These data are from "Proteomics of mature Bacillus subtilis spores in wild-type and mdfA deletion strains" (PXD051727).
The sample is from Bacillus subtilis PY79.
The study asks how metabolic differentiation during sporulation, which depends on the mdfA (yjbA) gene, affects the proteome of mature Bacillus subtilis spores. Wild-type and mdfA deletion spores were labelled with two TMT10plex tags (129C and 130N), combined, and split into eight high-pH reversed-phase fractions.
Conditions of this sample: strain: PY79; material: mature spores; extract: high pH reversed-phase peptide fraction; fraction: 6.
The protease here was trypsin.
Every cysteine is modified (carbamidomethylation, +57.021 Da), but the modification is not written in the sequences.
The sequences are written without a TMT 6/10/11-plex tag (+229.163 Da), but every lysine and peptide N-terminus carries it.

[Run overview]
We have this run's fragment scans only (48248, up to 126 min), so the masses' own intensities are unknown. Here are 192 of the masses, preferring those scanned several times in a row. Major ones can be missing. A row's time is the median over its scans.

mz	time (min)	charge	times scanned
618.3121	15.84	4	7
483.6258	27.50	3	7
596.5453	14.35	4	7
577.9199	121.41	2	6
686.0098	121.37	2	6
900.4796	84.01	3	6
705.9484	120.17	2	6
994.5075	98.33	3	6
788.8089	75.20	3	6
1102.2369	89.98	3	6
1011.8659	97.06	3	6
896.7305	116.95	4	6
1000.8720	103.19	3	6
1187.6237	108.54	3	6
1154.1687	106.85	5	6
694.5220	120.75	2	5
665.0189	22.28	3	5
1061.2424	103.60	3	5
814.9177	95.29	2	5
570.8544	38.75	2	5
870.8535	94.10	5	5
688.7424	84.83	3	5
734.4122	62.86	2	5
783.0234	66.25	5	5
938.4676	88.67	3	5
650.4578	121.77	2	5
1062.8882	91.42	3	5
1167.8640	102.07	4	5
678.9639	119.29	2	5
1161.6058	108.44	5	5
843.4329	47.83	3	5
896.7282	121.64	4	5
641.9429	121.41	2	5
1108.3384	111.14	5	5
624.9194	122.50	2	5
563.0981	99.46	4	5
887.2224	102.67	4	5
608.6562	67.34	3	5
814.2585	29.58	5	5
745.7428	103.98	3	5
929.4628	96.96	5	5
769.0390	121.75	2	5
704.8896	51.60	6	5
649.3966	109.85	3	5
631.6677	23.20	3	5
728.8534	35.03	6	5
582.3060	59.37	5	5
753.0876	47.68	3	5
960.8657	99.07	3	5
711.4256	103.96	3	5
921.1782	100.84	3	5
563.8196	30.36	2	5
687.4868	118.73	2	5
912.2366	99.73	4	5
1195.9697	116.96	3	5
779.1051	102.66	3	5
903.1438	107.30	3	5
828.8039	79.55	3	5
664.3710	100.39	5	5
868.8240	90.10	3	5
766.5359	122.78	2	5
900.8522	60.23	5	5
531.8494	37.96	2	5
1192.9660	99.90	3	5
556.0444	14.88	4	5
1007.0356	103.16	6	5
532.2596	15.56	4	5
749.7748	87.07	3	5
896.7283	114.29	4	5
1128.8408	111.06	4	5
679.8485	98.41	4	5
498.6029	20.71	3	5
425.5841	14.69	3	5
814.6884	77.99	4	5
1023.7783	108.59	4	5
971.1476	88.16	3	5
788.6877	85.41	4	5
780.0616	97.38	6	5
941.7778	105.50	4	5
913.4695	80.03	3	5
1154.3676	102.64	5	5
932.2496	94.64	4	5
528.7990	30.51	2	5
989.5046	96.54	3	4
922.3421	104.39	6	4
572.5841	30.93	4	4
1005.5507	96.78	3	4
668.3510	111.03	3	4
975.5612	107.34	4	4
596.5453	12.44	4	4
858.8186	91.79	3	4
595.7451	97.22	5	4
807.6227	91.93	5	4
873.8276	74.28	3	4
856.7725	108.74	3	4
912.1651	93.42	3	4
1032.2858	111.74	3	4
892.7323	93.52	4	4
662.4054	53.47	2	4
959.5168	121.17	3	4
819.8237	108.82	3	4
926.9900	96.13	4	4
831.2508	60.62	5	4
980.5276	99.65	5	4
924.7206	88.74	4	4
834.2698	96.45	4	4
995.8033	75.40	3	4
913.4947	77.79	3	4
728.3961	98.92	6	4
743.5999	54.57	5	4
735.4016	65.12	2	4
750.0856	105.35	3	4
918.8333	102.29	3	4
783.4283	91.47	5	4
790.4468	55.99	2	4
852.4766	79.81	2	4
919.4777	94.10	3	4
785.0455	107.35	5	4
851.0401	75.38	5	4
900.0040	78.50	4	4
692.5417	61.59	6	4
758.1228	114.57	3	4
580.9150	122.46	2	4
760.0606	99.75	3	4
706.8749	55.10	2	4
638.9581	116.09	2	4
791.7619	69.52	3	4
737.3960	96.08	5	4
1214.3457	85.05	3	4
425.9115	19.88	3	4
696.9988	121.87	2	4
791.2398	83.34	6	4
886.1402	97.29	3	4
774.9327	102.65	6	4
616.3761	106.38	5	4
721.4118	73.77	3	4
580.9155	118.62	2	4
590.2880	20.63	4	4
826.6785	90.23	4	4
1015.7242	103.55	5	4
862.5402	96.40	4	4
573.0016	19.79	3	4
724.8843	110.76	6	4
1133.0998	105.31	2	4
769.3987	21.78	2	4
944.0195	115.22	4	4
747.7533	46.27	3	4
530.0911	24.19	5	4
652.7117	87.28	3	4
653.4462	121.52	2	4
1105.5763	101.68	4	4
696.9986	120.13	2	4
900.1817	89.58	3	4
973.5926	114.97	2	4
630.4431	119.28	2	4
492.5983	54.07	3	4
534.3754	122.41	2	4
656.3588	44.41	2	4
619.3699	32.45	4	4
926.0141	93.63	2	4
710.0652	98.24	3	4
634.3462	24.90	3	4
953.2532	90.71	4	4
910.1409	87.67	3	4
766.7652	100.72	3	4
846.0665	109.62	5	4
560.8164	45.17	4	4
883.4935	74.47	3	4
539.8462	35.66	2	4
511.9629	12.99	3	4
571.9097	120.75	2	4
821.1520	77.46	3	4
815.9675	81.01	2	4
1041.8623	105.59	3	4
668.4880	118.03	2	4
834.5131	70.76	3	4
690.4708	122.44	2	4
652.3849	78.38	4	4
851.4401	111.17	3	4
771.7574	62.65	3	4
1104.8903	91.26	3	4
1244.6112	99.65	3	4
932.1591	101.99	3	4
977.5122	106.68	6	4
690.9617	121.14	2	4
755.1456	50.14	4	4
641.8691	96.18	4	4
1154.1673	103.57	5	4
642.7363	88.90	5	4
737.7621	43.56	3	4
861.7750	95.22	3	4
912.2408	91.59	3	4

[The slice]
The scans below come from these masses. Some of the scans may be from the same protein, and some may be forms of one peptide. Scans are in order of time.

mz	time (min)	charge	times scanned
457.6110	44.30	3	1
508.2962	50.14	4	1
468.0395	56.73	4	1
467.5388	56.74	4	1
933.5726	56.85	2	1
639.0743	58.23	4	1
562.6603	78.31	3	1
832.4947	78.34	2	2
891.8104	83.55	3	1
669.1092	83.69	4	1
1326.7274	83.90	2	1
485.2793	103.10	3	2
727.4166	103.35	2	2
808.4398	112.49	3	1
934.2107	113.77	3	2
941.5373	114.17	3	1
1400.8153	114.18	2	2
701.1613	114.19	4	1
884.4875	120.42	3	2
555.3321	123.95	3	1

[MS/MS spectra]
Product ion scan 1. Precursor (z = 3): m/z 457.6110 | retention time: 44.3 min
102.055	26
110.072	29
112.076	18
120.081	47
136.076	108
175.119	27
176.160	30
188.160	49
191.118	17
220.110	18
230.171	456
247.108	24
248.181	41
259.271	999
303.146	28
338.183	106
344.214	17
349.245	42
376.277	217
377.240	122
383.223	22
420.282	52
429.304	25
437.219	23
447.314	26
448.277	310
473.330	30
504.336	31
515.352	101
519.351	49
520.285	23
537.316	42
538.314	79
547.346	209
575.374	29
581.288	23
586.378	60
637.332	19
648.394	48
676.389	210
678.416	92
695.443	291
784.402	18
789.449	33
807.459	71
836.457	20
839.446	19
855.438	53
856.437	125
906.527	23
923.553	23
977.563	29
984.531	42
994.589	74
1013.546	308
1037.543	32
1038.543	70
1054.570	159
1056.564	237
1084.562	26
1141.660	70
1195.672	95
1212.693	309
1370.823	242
Suggested sequence: FAVEYRK
Posterior probability: 0.99
Not ruled out: none in contention
Peaks accounted for:
  102.055 imm(E)
  120.081 imm(F)
  136.076 imm(Y)
  230.171 intact tag
  349.245 a1
  376.277 y1
  377.240 b1
  420.282 a2
  448.277 b2
  515.352 y2-NH3
  519.351 a3
  547.346 b3
  648.394 a4
  676.389 b4
  678.416 y3-NH3
  695.443 y3
  807.459 y4-NH3
  839.446 b5
  906.527 y5-NH3
  923.553 y5
  977.563 y6-NH3
  994.589 y6
  1370.823 parent

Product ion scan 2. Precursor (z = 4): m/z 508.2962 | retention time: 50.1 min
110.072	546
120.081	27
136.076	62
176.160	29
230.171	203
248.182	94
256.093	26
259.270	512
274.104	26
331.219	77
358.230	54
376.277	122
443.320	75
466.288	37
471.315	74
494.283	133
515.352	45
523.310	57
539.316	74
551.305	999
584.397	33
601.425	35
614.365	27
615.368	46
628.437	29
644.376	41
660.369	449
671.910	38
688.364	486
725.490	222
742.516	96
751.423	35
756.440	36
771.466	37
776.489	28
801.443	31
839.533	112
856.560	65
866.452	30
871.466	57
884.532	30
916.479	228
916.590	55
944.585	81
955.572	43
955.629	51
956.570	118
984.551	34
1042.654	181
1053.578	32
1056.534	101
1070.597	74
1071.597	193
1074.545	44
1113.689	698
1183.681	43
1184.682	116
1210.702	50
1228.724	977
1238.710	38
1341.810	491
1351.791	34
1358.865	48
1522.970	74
Suggested sequence: TYGHLN[Deamidated]ASVNPLRK as its M+1 isotope
Posterior probability: 0.90
Not ruled out: none in contention
Peaks accounted for:
  110.072 imm(H)
  136.076 imm(Y)
  230.171 intact tag
  256.093 int N[Deamidated]AS-H2O
  274.104 int N[Deamidated]AS
  331.219 b1
  376.277 y1
  466.288 a2
  494.283 b2
  515.352 y2-NH3
  523.310 a3
  551.305 b3
  628.437 y3-NH3
  660.369 a4
  688.364 b4
  725.490 y4-NH3
  742.516 y4
  801.443 b5
  839.533 y5-NH3
  856.560 y5
  916.479 b6
  955.629 y6
  1042.654 y7
  1056.534 b8-H2O
  1074.545 b8
  1113.689 y8
  1228.724 y9
  1341.810 y10

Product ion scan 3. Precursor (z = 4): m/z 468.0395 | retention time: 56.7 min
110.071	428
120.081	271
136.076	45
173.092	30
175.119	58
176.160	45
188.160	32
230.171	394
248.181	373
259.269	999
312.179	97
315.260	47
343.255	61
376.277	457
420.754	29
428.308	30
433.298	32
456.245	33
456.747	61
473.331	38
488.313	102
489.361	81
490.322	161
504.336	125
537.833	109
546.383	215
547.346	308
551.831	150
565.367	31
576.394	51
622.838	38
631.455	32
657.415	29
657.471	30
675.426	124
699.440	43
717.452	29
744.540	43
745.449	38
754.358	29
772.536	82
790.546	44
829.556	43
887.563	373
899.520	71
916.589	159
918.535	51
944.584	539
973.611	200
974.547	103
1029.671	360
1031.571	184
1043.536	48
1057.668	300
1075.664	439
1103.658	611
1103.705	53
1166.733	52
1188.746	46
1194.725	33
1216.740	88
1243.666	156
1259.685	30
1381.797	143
Suggested sequence: KIESGELFQK as its M+3 isotope
Posterior probability: 0.75
Not ruled out: anything else, 0.25
Peaks accounted for:
  120.081 imm(F)
  230.171 intact tag
  376.277 y1
  504.336 y2
  551.831 b6 2+
  829.556 b3
  916.589 b4
  973.611 b5

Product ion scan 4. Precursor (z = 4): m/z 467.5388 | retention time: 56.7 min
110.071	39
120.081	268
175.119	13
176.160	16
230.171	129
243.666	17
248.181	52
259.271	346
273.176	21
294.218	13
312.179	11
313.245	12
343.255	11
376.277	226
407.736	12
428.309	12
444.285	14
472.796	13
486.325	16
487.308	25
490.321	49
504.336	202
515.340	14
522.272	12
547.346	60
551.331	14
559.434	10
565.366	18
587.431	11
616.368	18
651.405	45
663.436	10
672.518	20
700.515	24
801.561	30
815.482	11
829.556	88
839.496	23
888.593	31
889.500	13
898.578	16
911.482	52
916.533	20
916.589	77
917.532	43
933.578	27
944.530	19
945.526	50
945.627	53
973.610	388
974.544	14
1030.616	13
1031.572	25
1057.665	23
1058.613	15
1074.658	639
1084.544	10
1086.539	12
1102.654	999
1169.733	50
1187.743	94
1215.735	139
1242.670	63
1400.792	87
Suggested sequence: KIESGELFQK as its M+1 isotope
Posterior probability: 0.99
Not ruled out: none in contention
Peaks accounted for:
  120.081 imm(F)
  230.171 intact tag
  294.218 b1 2+
  376.277 y1
  486.325 y2-H2O
  487.308 b5 2+
  504.336 y2
  559.434 a1
  587.431 b1
  651.405 y3
  672.518 a2
  700.515 b2
  801.561 a3
  829.556 b3
  888.593 a4
  898.578 b4-H2O
  916.589 b4
  973.610 b5
  1074.658 a6
  1102.654 b6
  1187.743 a7
  1215.735 b7

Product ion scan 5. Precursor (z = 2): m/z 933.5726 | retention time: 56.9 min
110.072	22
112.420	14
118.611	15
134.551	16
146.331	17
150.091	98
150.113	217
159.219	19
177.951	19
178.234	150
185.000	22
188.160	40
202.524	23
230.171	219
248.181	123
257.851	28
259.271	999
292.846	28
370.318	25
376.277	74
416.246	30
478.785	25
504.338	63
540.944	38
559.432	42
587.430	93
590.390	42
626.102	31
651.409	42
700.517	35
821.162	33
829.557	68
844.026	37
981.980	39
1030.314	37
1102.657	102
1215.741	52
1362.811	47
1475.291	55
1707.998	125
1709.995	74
Suggested sequence: KIESGELFQK
Posterior probability: 0.99
Not ruled out: none in contention
Peaks accounted for:
  230.171 intact tag
  376.277 y1
  504.338 y2
  559.432 a1
  587.430 b1
  651.409 y3
  700.517 b2
  829.557 b3
  1102.657 b6
  1215.741 b7
  1362.811 b8

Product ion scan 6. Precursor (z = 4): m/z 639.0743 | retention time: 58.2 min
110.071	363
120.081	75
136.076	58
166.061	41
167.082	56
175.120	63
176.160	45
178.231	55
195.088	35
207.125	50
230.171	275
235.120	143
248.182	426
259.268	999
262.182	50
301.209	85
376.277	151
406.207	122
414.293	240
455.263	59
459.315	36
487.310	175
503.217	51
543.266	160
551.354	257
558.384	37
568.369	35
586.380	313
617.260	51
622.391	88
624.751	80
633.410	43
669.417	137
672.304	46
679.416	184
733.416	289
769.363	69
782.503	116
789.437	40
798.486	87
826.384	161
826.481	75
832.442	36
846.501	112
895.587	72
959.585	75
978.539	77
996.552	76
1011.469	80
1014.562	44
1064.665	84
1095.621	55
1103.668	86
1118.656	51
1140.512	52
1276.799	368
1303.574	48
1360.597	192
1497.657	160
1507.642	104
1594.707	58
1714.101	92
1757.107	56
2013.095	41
Suggested sequence: SGLVM[Oxidation]LLPHGYEGQGPEHSSGR
Posterior probability: 0.99
Not ruled out: none in contention
Peaks accounted for:
  110.071 imm(H)
  136.076 imm(Y)
  175.120 y1
  230.171 intact tag
  406.207 y4
  459.315 a3
  487.310 b3
  543.266 y5
  558.384 a4
  568.369 b4-H2O
  586.380 b4
  669.417 b5-CH4SO
  672.304 y6
  733.416 b5
  769.363 y7
  782.503 b6-CH4SO
  826.384 y8
  846.501 b6
  895.587 b7-CH4SO
  959.585 b7
  1011.469 y10
  1140.512 y11
  1303.574 y12
  1360.597 y13
  1497.657 y14
  1594.707 y15

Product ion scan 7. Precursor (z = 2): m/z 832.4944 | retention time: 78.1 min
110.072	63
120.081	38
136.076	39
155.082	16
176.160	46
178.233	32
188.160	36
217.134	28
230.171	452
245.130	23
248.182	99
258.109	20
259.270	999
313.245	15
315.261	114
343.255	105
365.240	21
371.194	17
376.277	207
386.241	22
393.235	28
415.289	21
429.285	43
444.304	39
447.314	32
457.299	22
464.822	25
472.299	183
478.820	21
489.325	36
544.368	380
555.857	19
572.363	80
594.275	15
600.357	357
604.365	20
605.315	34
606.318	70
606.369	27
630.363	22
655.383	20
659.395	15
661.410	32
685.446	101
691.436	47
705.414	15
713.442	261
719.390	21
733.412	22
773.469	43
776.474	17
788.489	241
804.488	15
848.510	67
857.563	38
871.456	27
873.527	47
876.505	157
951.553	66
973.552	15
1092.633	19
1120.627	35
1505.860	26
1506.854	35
Suggested sequence: IEQLYPFPAK
Posterior probability: 0.99
Not ruled out: none in contention
Peaks accounted for:
  120.081 imm(F)
  136.076 imm(Y)
  217.134 int PF-CO
  230.171 intact tag
  245.130 int PF
  258.109 int EQ
  315.261 a1
  343.255 b1
  371.194 int EQL
  376.277 y1
  444.304 a2
  447.314 y2
  472.299 b2
  544.368 y3
  572.363 a3
  600.357 b3
  685.446 a4
  691.436 y4
  713.442 b4
  788.489 y5
  848.510 a5
  876.505 b5
  951.553 y6
  973.552 b6
  1092.633 a7
  1120.627 b7

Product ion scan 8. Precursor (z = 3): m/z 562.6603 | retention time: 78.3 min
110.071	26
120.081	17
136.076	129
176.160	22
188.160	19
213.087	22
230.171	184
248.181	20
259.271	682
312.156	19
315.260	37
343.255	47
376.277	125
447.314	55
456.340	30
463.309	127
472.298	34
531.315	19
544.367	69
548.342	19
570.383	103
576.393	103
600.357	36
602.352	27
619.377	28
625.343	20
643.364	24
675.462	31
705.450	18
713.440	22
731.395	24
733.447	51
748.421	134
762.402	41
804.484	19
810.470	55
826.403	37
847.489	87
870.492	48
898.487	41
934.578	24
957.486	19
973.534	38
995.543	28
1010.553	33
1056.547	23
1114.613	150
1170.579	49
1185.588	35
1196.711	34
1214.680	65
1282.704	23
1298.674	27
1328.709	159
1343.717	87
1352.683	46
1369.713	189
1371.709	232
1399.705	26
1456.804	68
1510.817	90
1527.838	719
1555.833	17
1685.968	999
Suggested sequence: none found

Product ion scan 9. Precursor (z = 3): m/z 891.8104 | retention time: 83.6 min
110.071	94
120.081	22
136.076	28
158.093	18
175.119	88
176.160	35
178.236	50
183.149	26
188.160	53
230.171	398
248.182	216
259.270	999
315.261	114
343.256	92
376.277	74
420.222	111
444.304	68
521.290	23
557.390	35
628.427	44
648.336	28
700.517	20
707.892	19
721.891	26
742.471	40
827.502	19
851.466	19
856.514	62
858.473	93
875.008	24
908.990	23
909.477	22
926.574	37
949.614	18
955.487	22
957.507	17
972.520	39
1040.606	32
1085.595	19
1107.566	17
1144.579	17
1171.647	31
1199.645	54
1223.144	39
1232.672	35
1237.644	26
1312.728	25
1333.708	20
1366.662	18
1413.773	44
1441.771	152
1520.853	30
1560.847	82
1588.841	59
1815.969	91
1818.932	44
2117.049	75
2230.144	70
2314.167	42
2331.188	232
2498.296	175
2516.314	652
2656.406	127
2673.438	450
Suggested sequence: ITLANNPSHLEFINPIVEGSTR with a sodium ion in place of a proton (+21.982 Da); the site is not settled
Posterior probability: 0.90
Not ruled out: none in contention
Peaks accounted for:
  110.071 imm(H)
  120.081 imm(F)
  158.093 y1-NH3
  175.119 y1
  230.171 intact tag
  315.261 a1
  343.256 b1
  420.222 y4
  444.304 b2
  557.390 b3
  628.427 b4
  648.336 y6
  742.471 b5
  851.466 b13 2+
  856.514 b6
  858.473 y8
  955.487 y9-NH3
  972.520 y9
  1040.606 b8
  1085.595 y10
  1199.645 b20 2+
  1232.672 y11
  1366.662 y12-NH3
  1413.773 a11
  1441.771 b11
  1560.847 a12
  1588.841 b12
  1815.969 b14
  2117.049 y19
  2230.144 y20
  2314.167 y21-NH3
  2331.188 y21
  2673.438 parent

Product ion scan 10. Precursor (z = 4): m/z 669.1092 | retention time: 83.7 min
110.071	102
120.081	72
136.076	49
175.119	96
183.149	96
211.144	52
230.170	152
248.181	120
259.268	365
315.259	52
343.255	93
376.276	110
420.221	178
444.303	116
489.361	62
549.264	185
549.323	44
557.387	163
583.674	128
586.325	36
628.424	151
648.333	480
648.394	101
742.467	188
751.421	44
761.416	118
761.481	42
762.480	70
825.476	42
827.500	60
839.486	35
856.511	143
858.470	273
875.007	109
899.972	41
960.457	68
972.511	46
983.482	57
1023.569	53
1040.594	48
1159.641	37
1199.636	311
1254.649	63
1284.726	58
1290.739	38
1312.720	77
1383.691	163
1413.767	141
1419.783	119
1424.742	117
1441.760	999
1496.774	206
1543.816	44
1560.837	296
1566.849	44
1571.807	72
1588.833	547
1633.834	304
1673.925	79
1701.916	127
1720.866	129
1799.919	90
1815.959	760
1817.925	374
Same neutral mass as scan 9, in a different charge state and at about the same time. Recurring here: that scan's b12, b14, b20 2+, y1, y4, y6, y8 and y9.
Suggested sequence: ITLANNPSHLEFINPIVEGSTR, carrying a sodium ion in place of a proton (+21.982 Da) at an undetermined site
Posterior probability: 0.90
Not ruled out: none in contention
Peaks accounted for:
  110.071 imm(H)
  120.081 imm(F)
  175.119 y1
  183.149 int PI-CO
  211.144 int PI
  230.170 intact tag
  315.259 a1
  343.255 b1
  420.221 y4
  444.303 b2
  549.264 y5
  557.387 b3
  628.424 b4
  648.333 y6
  742.467 b5
  761.416 y7
  839.486 b6-NH3
  856.511 b6
  858.470 y8
  899.972 b14-NH3 2+
  972.511 y9
  1023.569 b8-NH3
  1040.594 b8
  1159.641 b9-H2O
  1199.636 b20 2+
  1290.739 b10
  1383.691 y12
  1413.767 a11
  1424.742 b11-NH3
  1441.760 b11
  1496.774 y13
  1560.837 a12
  1571.807 b12-NH3
  1588.833 b12
  1633.834 y14
  1673.925 a13
  1701.916 b13
  1720.866 y15
  1799.919 y16-H2O
  1815.959 b14
  1817.925 y16

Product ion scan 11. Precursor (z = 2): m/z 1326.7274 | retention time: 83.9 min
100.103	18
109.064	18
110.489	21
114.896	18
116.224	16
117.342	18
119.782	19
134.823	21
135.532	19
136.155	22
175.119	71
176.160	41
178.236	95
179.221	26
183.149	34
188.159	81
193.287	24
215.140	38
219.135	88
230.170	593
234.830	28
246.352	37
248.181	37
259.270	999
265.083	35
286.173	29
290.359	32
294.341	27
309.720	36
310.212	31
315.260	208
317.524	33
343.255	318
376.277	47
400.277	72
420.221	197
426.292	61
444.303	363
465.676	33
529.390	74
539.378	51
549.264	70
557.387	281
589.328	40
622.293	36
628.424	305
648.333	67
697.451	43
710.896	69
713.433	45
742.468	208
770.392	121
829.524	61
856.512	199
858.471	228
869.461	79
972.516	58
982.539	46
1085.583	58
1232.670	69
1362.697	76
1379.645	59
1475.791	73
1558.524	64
Suggested sequence: ITLANNPSHLEFINPIVEGSTR as its M+1 isotope
Posterior probability: 0.99
Not ruled out: none in contention
Peaks accounted for:
  175.119 y1
  215.140 int TL
  230.170 intact tag
  310.212 int PIV
  315.260 a1
  343.255 b1
  420.221 y4
  426.292 b2-H2O
  444.303 b2
  529.390 a3
  539.378 b3-H2O
  549.264 y5
  557.387 b3
  628.424 b4
  648.333 y6
  742.468 b5
  856.512 b6
  858.471 y8
  972.516 y9
  1232.670 y11

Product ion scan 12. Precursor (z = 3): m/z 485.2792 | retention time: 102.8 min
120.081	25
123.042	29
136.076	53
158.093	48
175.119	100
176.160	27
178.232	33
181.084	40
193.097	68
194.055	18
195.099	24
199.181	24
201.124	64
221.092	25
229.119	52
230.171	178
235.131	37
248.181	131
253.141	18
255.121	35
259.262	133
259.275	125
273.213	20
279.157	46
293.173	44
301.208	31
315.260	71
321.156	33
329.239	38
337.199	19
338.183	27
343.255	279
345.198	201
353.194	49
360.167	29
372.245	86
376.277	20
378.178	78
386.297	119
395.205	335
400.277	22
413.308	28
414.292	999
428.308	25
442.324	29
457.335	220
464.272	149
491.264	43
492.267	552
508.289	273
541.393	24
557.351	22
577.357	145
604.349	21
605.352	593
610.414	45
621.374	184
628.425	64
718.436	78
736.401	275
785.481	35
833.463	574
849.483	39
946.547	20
Suggested sequence: DFLIDLIGYR
Posterior probability: 0.99
Not ruled out: none in contention
Peaks accounted for:
  120.081 imm(F)
  136.076 imm(Y)
  158.093 y1-NH3
  175.119 y1
  193.097 int GY-CO
  201.124 int ID-CO
  221.092 int GY
  229.119 int ID
  230.171 intact tag
  321.156 y2-NH3
  338.183 y2
  345.198 b1
  378.178 y3-NH3
  395.205 y3
  464.272 a2
  491.264 y4-NH3
  492.267 b2
  508.289 y4
  577.357 a3
  604.349 y5-NH3
  605.352 b3
  621.374 y5
  718.436 b4
  736.401 y6
  833.463 b5
  849.483 y7
  946.547 b6

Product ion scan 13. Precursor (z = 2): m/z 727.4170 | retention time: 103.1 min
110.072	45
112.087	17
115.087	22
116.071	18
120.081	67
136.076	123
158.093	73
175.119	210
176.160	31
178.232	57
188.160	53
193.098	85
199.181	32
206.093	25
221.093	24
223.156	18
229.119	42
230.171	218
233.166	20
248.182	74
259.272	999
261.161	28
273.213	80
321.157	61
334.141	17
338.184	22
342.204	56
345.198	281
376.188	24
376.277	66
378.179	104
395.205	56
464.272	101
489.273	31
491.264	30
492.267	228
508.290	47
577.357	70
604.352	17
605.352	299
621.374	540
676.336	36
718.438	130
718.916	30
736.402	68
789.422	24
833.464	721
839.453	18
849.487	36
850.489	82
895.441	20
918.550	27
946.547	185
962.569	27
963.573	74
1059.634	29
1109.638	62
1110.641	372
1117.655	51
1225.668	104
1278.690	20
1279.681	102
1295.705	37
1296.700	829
The same neutral mass as scan 12, in a different charge state and at about the same time. Shared peaks include that scan's b6, y1, y2, y3, y4, y5, y6 and y7.
Suggested sequence: DFLIDLIGYR
Posterior probability: 0.99
Not ruled out: none in contention
Peaks accounted for:
  112.087 imm(R-NH3)
  120.081 imm(F)
  136.076 imm(Y)
  158.093 y1-NH3
  175.119 y1
  193.098 int GY-CO
  221.093 int GY
  229.119 int ID
  230.171 intact tag
  233.166 int FL-CO
  261.161 int FL
  321.157 y2-NH3
  338.184 y2
  342.204 int LID
  345.198 b1
  378.179 y3-NH3
  395.205 y3
  464.272 a2
  489.273 int FLID
  491.264 y4-NH3
  492.267 b2
  508.290 y4
  577.357 a3
  604.352 y5-NH3
  605.352 b3
  621.374 y5
  718.438 b4
  736.402 y6
  833.464 b5
  849.487 y7
  918.550 a6
  946.547 b6
  962.569 y8
  1059.634 b7
  1109.638 y9

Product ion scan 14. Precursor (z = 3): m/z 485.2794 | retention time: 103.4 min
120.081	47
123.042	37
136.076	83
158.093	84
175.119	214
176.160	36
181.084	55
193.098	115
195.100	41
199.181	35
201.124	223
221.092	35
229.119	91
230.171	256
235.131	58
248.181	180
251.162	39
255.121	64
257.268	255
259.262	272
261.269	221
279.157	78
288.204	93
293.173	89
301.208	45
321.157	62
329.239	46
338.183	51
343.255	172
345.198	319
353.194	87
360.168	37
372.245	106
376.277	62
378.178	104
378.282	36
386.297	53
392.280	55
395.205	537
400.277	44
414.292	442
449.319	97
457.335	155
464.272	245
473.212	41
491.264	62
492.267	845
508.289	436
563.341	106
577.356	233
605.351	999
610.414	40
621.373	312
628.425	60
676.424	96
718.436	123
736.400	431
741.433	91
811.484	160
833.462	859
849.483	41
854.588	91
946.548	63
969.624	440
The same precursor as scan 12. Shared peaks include scan 12's b6, y1, y2, y3, y4, y5, y6 and y7.
Suggested sequence: DFLIDLIGYR
Posterior probability: 0.99
Not ruled out: none in contention
Peaks accounted for:
  120.081 imm(F)
  136.076 imm(Y)
  158.093 y1-NH3
  175.119 y1
  193.098 int GY-CO
  201.124 int ID-CO
  221.092 int GY
  229.119 int ID
  230.171 intact tag
  321.157 y2-NH3
  338.183 y2
  345.198 b1
  378.178 y3-NH3
  395.205 y3
  464.272 a2
  491.264 y4-NH3
  492.267 b2
  508.289 y4
  577.356 a3
  605.351 b3
  621.373 y5
  718.436 b4
  736.400 y6
  833.462 b5
  849.483 y7
  946.548 b6

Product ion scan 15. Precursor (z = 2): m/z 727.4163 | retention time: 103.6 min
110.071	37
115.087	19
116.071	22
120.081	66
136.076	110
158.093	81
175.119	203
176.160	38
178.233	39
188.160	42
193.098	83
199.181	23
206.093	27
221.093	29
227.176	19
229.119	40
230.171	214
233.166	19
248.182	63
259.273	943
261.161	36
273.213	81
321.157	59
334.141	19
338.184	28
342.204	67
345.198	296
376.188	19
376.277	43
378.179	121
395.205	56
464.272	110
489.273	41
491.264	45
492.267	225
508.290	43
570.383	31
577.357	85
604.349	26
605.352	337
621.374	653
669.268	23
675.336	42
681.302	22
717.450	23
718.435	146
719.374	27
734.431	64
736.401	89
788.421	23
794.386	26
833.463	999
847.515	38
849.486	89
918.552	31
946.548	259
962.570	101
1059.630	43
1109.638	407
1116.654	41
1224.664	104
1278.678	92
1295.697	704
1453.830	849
The same precursor as scan 13. Recurring here: that scan's y2, y3, y4, y5, y6, y7, y8 and y9.
Suggested sequence: DFLIDLIGYR
Posterior probability: 0.99
Not ruled out: none in contention
Peaks accounted for:
  120.081 imm(F)
  136.076 imm(Y)
  158.093 y1-NH3
  175.119 y1
  193.098 int GY-CO
  199.181 int LI-CO
  221.093 int GY
  227.176 int LI
  229.119 int ID
  230.171 intact tag
  233.166 int FL-CO
  261.161 int FL
  321.157 y2-NH3
  338.184 y2
  342.204 int LID
  345.198 b1
  378.179 y3-NH3
  395.205 y3
  464.272 a2
  489.273 int FLID
  491.264 y4-NH3
  492.267 b2
  508.290 y4
  577.357 a3
  604.349 y5-NH3
  605.352 b3
  621.374 y5
  718.435 b4
  719.374 y6-NH3
  736.401 y6
  833.463 b5
  849.486 y7
  918.552 a6
  946.548 b6
  962.570 y8
  1059.630 b7
  1109.638 y9
  1116.654 b8
  1453.830 parent

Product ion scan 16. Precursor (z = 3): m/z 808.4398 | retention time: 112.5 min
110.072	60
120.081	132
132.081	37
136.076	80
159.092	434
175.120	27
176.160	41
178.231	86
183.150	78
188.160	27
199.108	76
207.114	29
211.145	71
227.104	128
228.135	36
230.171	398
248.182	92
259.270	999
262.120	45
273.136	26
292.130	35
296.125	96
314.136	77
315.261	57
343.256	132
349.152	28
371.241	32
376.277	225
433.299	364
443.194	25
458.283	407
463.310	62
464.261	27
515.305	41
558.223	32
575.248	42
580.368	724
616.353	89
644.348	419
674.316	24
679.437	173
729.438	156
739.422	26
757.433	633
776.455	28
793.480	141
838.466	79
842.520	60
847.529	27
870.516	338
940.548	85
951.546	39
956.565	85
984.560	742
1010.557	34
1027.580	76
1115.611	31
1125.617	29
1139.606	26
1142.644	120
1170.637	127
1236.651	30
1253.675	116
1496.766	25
Suggested sequence: LN[Deamidated]GELINWPESFNVFGK
Posterior probability: 0.99
Not ruled out: none in contention
Peaks accounted for:
  120.081 imm(F)
  159.092 imm(W)
  199.108 int PE-CO
  227.104 int PE
  228.135 int IN
  230.171 intact tag
  262.120 int FN
  296.125 int PES-H2O
  314.136 int PES
  315.261 a1
  343.256 b1
  349.152 int SFN
  376.277 y1
  433.299 y2
  458.283 b2
  515.305 b3
  575.248 int PESFN
  580.368 y3
  616.353 a4
  644.348 b4
  674.316 int PESFNV
  679.437 y4
  729.438 a5
  739.422 b5-H2O
  757.433 b5
  776.455 y5-NH3
  793.480 y5
  842.520 a6
  870.516 b6
  940.548 y6
  956.565 a7
  984.560 b7
  1010.557 y7-NH3
  1027.580 y7
  1139.606 y8-NH3
  1142.644 a8
  1170.637 b8
  1236.651 y9-NH3
  1253.675 y9

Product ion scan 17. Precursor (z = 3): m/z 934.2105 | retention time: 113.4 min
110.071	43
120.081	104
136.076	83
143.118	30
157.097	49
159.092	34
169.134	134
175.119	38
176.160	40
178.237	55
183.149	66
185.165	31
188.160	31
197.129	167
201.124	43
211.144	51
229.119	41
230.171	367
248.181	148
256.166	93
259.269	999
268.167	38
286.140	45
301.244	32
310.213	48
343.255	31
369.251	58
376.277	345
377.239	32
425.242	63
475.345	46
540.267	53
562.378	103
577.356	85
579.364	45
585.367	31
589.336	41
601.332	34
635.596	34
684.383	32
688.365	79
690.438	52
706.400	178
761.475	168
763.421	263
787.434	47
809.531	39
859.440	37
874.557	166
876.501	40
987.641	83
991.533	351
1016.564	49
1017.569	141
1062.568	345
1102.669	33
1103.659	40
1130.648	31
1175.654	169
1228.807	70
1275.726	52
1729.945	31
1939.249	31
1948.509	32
Suggested sequence: FSIEGLDALVPVLDDIIAQSVK
Posterior probability: 0.99
Not ruled out: none in contention
Peaks accounted for:
  120.081 imm(F)
  169.134 int VP-CO
  197.129 int VP
  201.124 int SI
  229.119 int LD
  230.171 intact tag
  286.140 int GLD
  310.213 int LVP
  376.277 y1
  377.239 b1
  425.242 int PVLD
  475.345 y2
  540.267 int PVLDD
  562.378 y3
  577.356 b3
  690.438 y4
  706.400 b4
  761.475 y5
  763.421 b5
  874.557 y6
  876.501 b6
  987.641 y7
  991.533 b7
  1062.568 b8
  1102.669 y8
  1175.654 b9

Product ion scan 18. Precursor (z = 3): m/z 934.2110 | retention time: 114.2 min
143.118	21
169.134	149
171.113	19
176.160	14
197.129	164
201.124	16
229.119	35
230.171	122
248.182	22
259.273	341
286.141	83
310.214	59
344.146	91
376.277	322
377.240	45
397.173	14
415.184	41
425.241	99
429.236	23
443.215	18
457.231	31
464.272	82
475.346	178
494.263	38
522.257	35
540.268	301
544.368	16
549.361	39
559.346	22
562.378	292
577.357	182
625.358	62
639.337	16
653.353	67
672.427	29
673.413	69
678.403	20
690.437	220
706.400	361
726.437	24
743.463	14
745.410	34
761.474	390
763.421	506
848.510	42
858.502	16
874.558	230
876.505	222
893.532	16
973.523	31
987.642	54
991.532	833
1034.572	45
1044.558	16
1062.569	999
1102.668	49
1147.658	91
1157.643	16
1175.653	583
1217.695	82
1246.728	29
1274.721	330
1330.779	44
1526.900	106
Same precursor as scan 17. Recurring here: that scan's y1, y2, y3, y4, y5, y6, y7 and y8.
Suggested sequence: FSIEGLDALVPVLDDIIAQSVK
Posterior probability: 0.99
Not ruled out: none in contention
Peaks accounted for:
  143.118 int GL-CO
  169.134 int VP-CO
  171.113 int GL
  197.129 int VP
  201.124 int SI
  229.119 int LD
  230.171 intact tag
  286.141 int GLD
  310.214 int LVP
  344.146 int LDD
  376.277 y1
  377.240 b1
  415.184 int EGLD
  425.241 int PVLD
  443.215 int VLDD
  457.231 int LDDI
  464.272 b2
  475.346 y2
  540.268 int PVLDD
  544.368 y3-H2O
  549.361 a3
  559.346 b3-H2O
  562.378 y3
  577.357 b3
  653.353 int PVLDDI
  672.427 y4-H2O
  673.413 y4-NH3
  678.403 a4
  690.437 y4
  706.400 b4
  743.463 y5-H2O
  745.410 b5-H2O
  761.474 y5
  763.421 b5
  848.510 a6
  858.502 b6-H2O
  874.558 y6
  876.505 b6
  973.523 b7-H2O
  987.642 y7
  991.532 b7
  1034.572 a8
  1044.558 b8-H2O
  1062.569 b8
  1102.668 y8
  1147.658 a9
  1157.643 b9-H2O
  1175.653 b9
  1217.695 y9
  1246.728 a10
  1274.721 b10
  1330.779 y10
  1526.900 y12

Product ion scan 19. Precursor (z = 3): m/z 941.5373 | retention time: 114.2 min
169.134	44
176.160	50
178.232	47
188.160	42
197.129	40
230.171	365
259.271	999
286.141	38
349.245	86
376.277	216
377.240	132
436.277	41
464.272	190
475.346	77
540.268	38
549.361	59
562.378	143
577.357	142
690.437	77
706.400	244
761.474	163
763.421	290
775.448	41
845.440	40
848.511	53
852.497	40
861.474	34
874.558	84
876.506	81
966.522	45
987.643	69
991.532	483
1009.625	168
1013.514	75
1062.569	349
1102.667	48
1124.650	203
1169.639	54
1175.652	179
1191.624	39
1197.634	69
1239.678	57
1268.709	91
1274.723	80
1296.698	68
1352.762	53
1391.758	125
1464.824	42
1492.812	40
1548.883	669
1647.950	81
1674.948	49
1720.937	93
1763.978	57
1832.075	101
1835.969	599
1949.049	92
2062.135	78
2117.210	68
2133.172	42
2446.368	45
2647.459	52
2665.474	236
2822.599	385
Compared with scan 18, this peptide measures about 21.98 Da heavier. Recurring here: that scan's y1, y2, y3, y4, y5, y6, y7 and y8. Moved by the same mass: that scan's y9 to 1239.678, y10 to 1352.762, y12 to 1548.883.
Suggested sequence: FSIEGLDALVPVLDDIIAQSVK with a sodium ion in place of a proton (+21.982 Da); the site is not settled
Posterior probability: 0.90
Not ruled out: none in contention
Peaks accounted for:
  169.134 int VP-CO
  197.129 int VP
  230.171 intact tag
  286.141 int GLD
  349.245 a1
  376.277 y1
  377.240 b1
  436.277 a2
  464.272 b2
  475.346 y2
  549.361 a3
  562.378 y3
  577.357 b3
  690.437 y4
  706.400 b4
  761.474 y5
  763.421 b5
  848.511 a6
  874.558 y6
  876.506 b6
  987.643 y7
  991.532 b7
  1062.569 b8
  1102.667 y8
  1175.652 b9
  1239.678 y9
  1274.723 b10
  1352.762 y10
  1548.883 y12
  1647.950 y13
  1720.937 b14
  1832.075 y15
  1835.969 b15
  1949.049 b16
  2062.135 b17
  2117.210 y18
  2133.172 b18
  2446.368 y21
  2822.599 parent

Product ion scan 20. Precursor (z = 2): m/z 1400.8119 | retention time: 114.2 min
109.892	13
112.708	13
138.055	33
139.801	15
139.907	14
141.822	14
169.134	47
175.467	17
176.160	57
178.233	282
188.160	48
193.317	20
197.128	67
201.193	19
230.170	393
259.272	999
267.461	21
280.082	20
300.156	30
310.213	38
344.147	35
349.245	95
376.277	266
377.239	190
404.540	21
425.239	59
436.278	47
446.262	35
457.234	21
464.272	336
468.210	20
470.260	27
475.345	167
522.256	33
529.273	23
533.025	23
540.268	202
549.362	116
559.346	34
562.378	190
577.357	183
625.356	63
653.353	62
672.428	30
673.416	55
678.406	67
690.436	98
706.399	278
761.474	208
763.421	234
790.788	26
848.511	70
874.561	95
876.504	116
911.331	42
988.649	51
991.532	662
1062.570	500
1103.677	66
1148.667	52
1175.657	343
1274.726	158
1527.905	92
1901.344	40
Same neutral mass as scan 17, in a different charge state. Shared peaks include scan 17's b8, b9, y1, y2, y3, y4, y5 and y6.
Suggested sequence: FSIEGLDALVPVLDDIIAQSVK
Posterior probability: 0.99
Not ruled out: none in contention
Peaks accounted for:
  169.134 int VP-CO
  197.128 int VP
  230.170 intact tag
  300.156 int IEG
  310.213 int LVP
  344.147 int LDD
  349.245 a1
  376.277 y1
  377.239 b1
  425.239 int PVLD
  436.278 a2
  446.262 b2-H2O
  457.234 int LDDI
  464.272 b2
  475.345 y2
  540.268 int PVLDD
  549.362 a3
  559.346 b3-H2O
  562.378 y3
  577.357 b3
  653.353 int PVLDDI
  672.428 y4-H2O
  673.416 y4-NH3
  678.406 a4
  690.436 y4
  706.399 b4
  761.474 y5
  763.421 b5
  848.511 a6
  874.561 y6
  876.504 b6
  991.532 b7
  1062.570 b8
  1175.657 b9
  1274.726 b10

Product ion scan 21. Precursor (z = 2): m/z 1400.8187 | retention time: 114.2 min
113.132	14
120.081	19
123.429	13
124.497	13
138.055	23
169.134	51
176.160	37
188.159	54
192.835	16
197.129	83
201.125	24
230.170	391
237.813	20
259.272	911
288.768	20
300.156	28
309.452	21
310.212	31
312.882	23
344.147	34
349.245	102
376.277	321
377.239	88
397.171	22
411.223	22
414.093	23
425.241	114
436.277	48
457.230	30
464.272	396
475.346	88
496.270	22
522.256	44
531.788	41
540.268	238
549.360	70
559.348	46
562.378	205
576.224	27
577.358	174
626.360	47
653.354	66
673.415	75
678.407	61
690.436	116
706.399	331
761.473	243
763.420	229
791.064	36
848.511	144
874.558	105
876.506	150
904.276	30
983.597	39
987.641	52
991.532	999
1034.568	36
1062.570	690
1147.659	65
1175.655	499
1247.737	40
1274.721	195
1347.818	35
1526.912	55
The same neutral mass as scan 18, at another charge and at about the same time. Recurring here: that scan's y1, y2, y3, y4, y5, y6, y7 and y12.
Suggested sequence: FSIEGLDALVPVLDDIIAQSVK
Posterior probability: 0.90
Not ruled out: none in contention
Peaks accounted for:
  120.081 imm(F)
  169.134 int VP-CO
  197.129 int VP
  201.125 int SI
  230.170 intact tag
  300.156 int IEG
  310.212 int LVP
  344.147 int LDD
  349.245 a1
  376.277 y1
  377.239 b1
  425.241 int PVLD
  436.277 a2
  457.230 int LDDI
  464.272 b2
  475.346 y2
  540.268 int PVLDD
  549.360 a3
  559.348 b3-H2O
  562.378 y3
  577.358 b3
  653.354 int PVLDDI
  673.415 y4-NH3
  678.407 a4
  690.436 y4
  706.399 b4
  761.473 y5
  763.420 b5
  848.511 a6
  874.558 y6
  876.506 b6
  987.641 y7
  991.532 b7
  1034.568 a8
  1062.570 b8
  1147.659 a9
  1175.655 b9
  1274.721 b10
  1526.912 y12

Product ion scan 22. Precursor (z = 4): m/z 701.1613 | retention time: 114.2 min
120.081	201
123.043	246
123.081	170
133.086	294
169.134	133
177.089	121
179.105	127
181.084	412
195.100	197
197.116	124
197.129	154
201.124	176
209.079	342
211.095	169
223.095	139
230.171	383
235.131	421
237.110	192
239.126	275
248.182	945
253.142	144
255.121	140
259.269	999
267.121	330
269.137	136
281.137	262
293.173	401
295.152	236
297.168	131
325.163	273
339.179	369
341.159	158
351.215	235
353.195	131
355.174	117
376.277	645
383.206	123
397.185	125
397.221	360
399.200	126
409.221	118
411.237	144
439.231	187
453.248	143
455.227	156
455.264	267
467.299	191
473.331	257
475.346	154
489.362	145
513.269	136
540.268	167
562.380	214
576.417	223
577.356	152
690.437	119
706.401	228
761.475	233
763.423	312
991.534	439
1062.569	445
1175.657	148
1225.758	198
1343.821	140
Suggested sequence: FSIEGLDALVPVLDDIIAQSVK as its M+1 isotope
Posterior probability: 0.99
Not ruled out: none in contention
Peaks accounted for:
  120.081 imm(F)
  230.171 intact tag
  376.277 y1
  475.346 y2
  540.268 int PVLDD
  562.380 y3
  577.356 b3
  690.437 y4
  706.401 b4
  761.475 y5
  763.423 b5
  991.534 b7
  1062.569 b8
  1175.657 b9

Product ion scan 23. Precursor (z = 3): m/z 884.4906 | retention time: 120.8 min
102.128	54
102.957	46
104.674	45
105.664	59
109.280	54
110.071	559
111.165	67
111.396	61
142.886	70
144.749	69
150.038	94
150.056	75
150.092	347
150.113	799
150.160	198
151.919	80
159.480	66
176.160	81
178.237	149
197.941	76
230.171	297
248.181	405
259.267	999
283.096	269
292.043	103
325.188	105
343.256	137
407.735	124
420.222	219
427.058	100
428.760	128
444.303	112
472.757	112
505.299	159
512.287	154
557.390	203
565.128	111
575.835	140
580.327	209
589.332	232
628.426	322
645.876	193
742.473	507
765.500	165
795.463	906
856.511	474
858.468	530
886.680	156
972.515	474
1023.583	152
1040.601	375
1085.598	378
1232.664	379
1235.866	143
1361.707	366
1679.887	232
Relative to scan 10, the neutral mass is about 21.96 Da lighter. Recurring here: scan 10's b3, b4, b5, b6, b8, y4, y8 and y9. Shifted by that mass: scan 10's y12 to 1361.707.
Suggested sequence: ITLANNPSHLEFINPIVEGSTR
Posterior probability: 0.90
Not ruled out: none in contention
Peaks accounted for:
  110.071 imm(H)
  230.171 intact tag
  325.188 int INP
  343.256 b1
  420.222 y4
  444.303 b2
  557.390 b3
  580.327 b9-H2O 2+
  589.332 b9 2+
  628.426 b4
  645.876 b10 2+
  742.473 b5
  856.511 b6
  858.468 y8
  972.515 y9
  1040.601 b8
  1085.598 y10
  1232.664 y11
  1361.707 y12

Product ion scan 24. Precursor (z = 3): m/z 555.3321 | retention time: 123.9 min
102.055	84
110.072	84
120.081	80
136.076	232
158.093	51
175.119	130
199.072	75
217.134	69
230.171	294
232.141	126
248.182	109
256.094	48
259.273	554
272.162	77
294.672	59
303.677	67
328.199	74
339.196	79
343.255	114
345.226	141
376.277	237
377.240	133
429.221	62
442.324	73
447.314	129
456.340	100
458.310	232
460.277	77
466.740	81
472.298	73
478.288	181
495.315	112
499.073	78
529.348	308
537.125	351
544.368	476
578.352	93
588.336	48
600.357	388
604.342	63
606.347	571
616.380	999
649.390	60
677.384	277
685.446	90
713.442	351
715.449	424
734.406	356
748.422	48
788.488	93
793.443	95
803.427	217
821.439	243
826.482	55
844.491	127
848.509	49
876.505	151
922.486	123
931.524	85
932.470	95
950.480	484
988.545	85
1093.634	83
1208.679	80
Same neutral mass as scan 7, in a different charge state, but 46 min later. Recurring here: scan 7's b2, b3, b4, b5, y1, y2, y3 and y5.
Suggested sequence: IEQLYPFPAK
Posterior probability: 0.99
Not ruled out: none in contention
Peaks accounted for:
  102.055 imm(E)
  120.081 imm(F)
  136.076 imm(Y)
  230.171 intact tag
  343.255 b1
  376.277 y1
  447.314 y2
  472.298 b2
  544.368 y3
  588.336 y8-NH3 2+
  600.357 b3
  685.446 a4
  713.442 b4
  788.488 y5
  848.509 a5
  876.505 b5

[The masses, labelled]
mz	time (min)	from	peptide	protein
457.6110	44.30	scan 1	FAVEYRK	odhA
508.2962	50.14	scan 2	TYGHLN[Deamidated]ASVNPLRK as its M+1 isotope	odhA
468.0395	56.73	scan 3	KIESGELFQK as its M+3 isotope (uncertain)	odhA, if the peptide is right
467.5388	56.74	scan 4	KIESGELFQK as its M+1 isotope	odhA
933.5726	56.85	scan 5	KIESGELFQK	odhA
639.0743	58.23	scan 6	SGLVM[Oxidation]LLPHGYEGQGPEHSSGR	odhA
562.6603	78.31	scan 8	unassigned	-
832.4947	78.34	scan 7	IEQLYPFPAK	odhA
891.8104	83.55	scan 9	ITLANNPSHLEFINPIVEGSTR plus a sodium ion in place of a proton (+21.982 Da), site not determined	odhA
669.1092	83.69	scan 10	ITLANNPSHLEFINPIVEGSTR with a sodium ion in place of a proton (+21.982 Da) (unlocalised)	odhA
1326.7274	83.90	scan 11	ITLANNPSHLEFINPIVEGSTR as its M+1 isotope	odhA
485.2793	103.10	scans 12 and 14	DFLIDLIGYR	odhA
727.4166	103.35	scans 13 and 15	DFLIDLIGYR	odhA
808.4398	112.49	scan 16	LN[Deamidated]GELINWPESFNVFGK	odhA
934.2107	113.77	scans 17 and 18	FSIEGLDALVPVLDDIIAQSVK	odhA
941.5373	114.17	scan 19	FSIEGLDALVPVLDDIIAQSVK and a sodium ion in place of a proton (+21.982 Da), position not fixed by the fragments	odhA
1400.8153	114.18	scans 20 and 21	FSIEGLDALVPVLDDIIAQSVK	odhA
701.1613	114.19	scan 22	FSIEGLDALVPVLDDIIAQSVK as its M+1 isotope	odhA
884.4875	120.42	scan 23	ITLANNPSHLEFINPIVEGSTR	odhA
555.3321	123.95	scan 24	IEQLYPFPAK	odhA

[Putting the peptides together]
- Scans 1, 2, 4, 5, 6, 7, 9, 10, 11, 12, 13, 14, 15, 16, 17, 18, 19, 20, 21, 22, 23 and 24: 9 peptides of 2-oxoglutarate dehydrogenase E1 component (odhA, P23129). These scans cover residues 87-100, 173-182, 215-236, 315-336, 441-447, 452-461, 561-577, 716-737 and 855-864 of its 944 residues. Scan 3 may belong here too.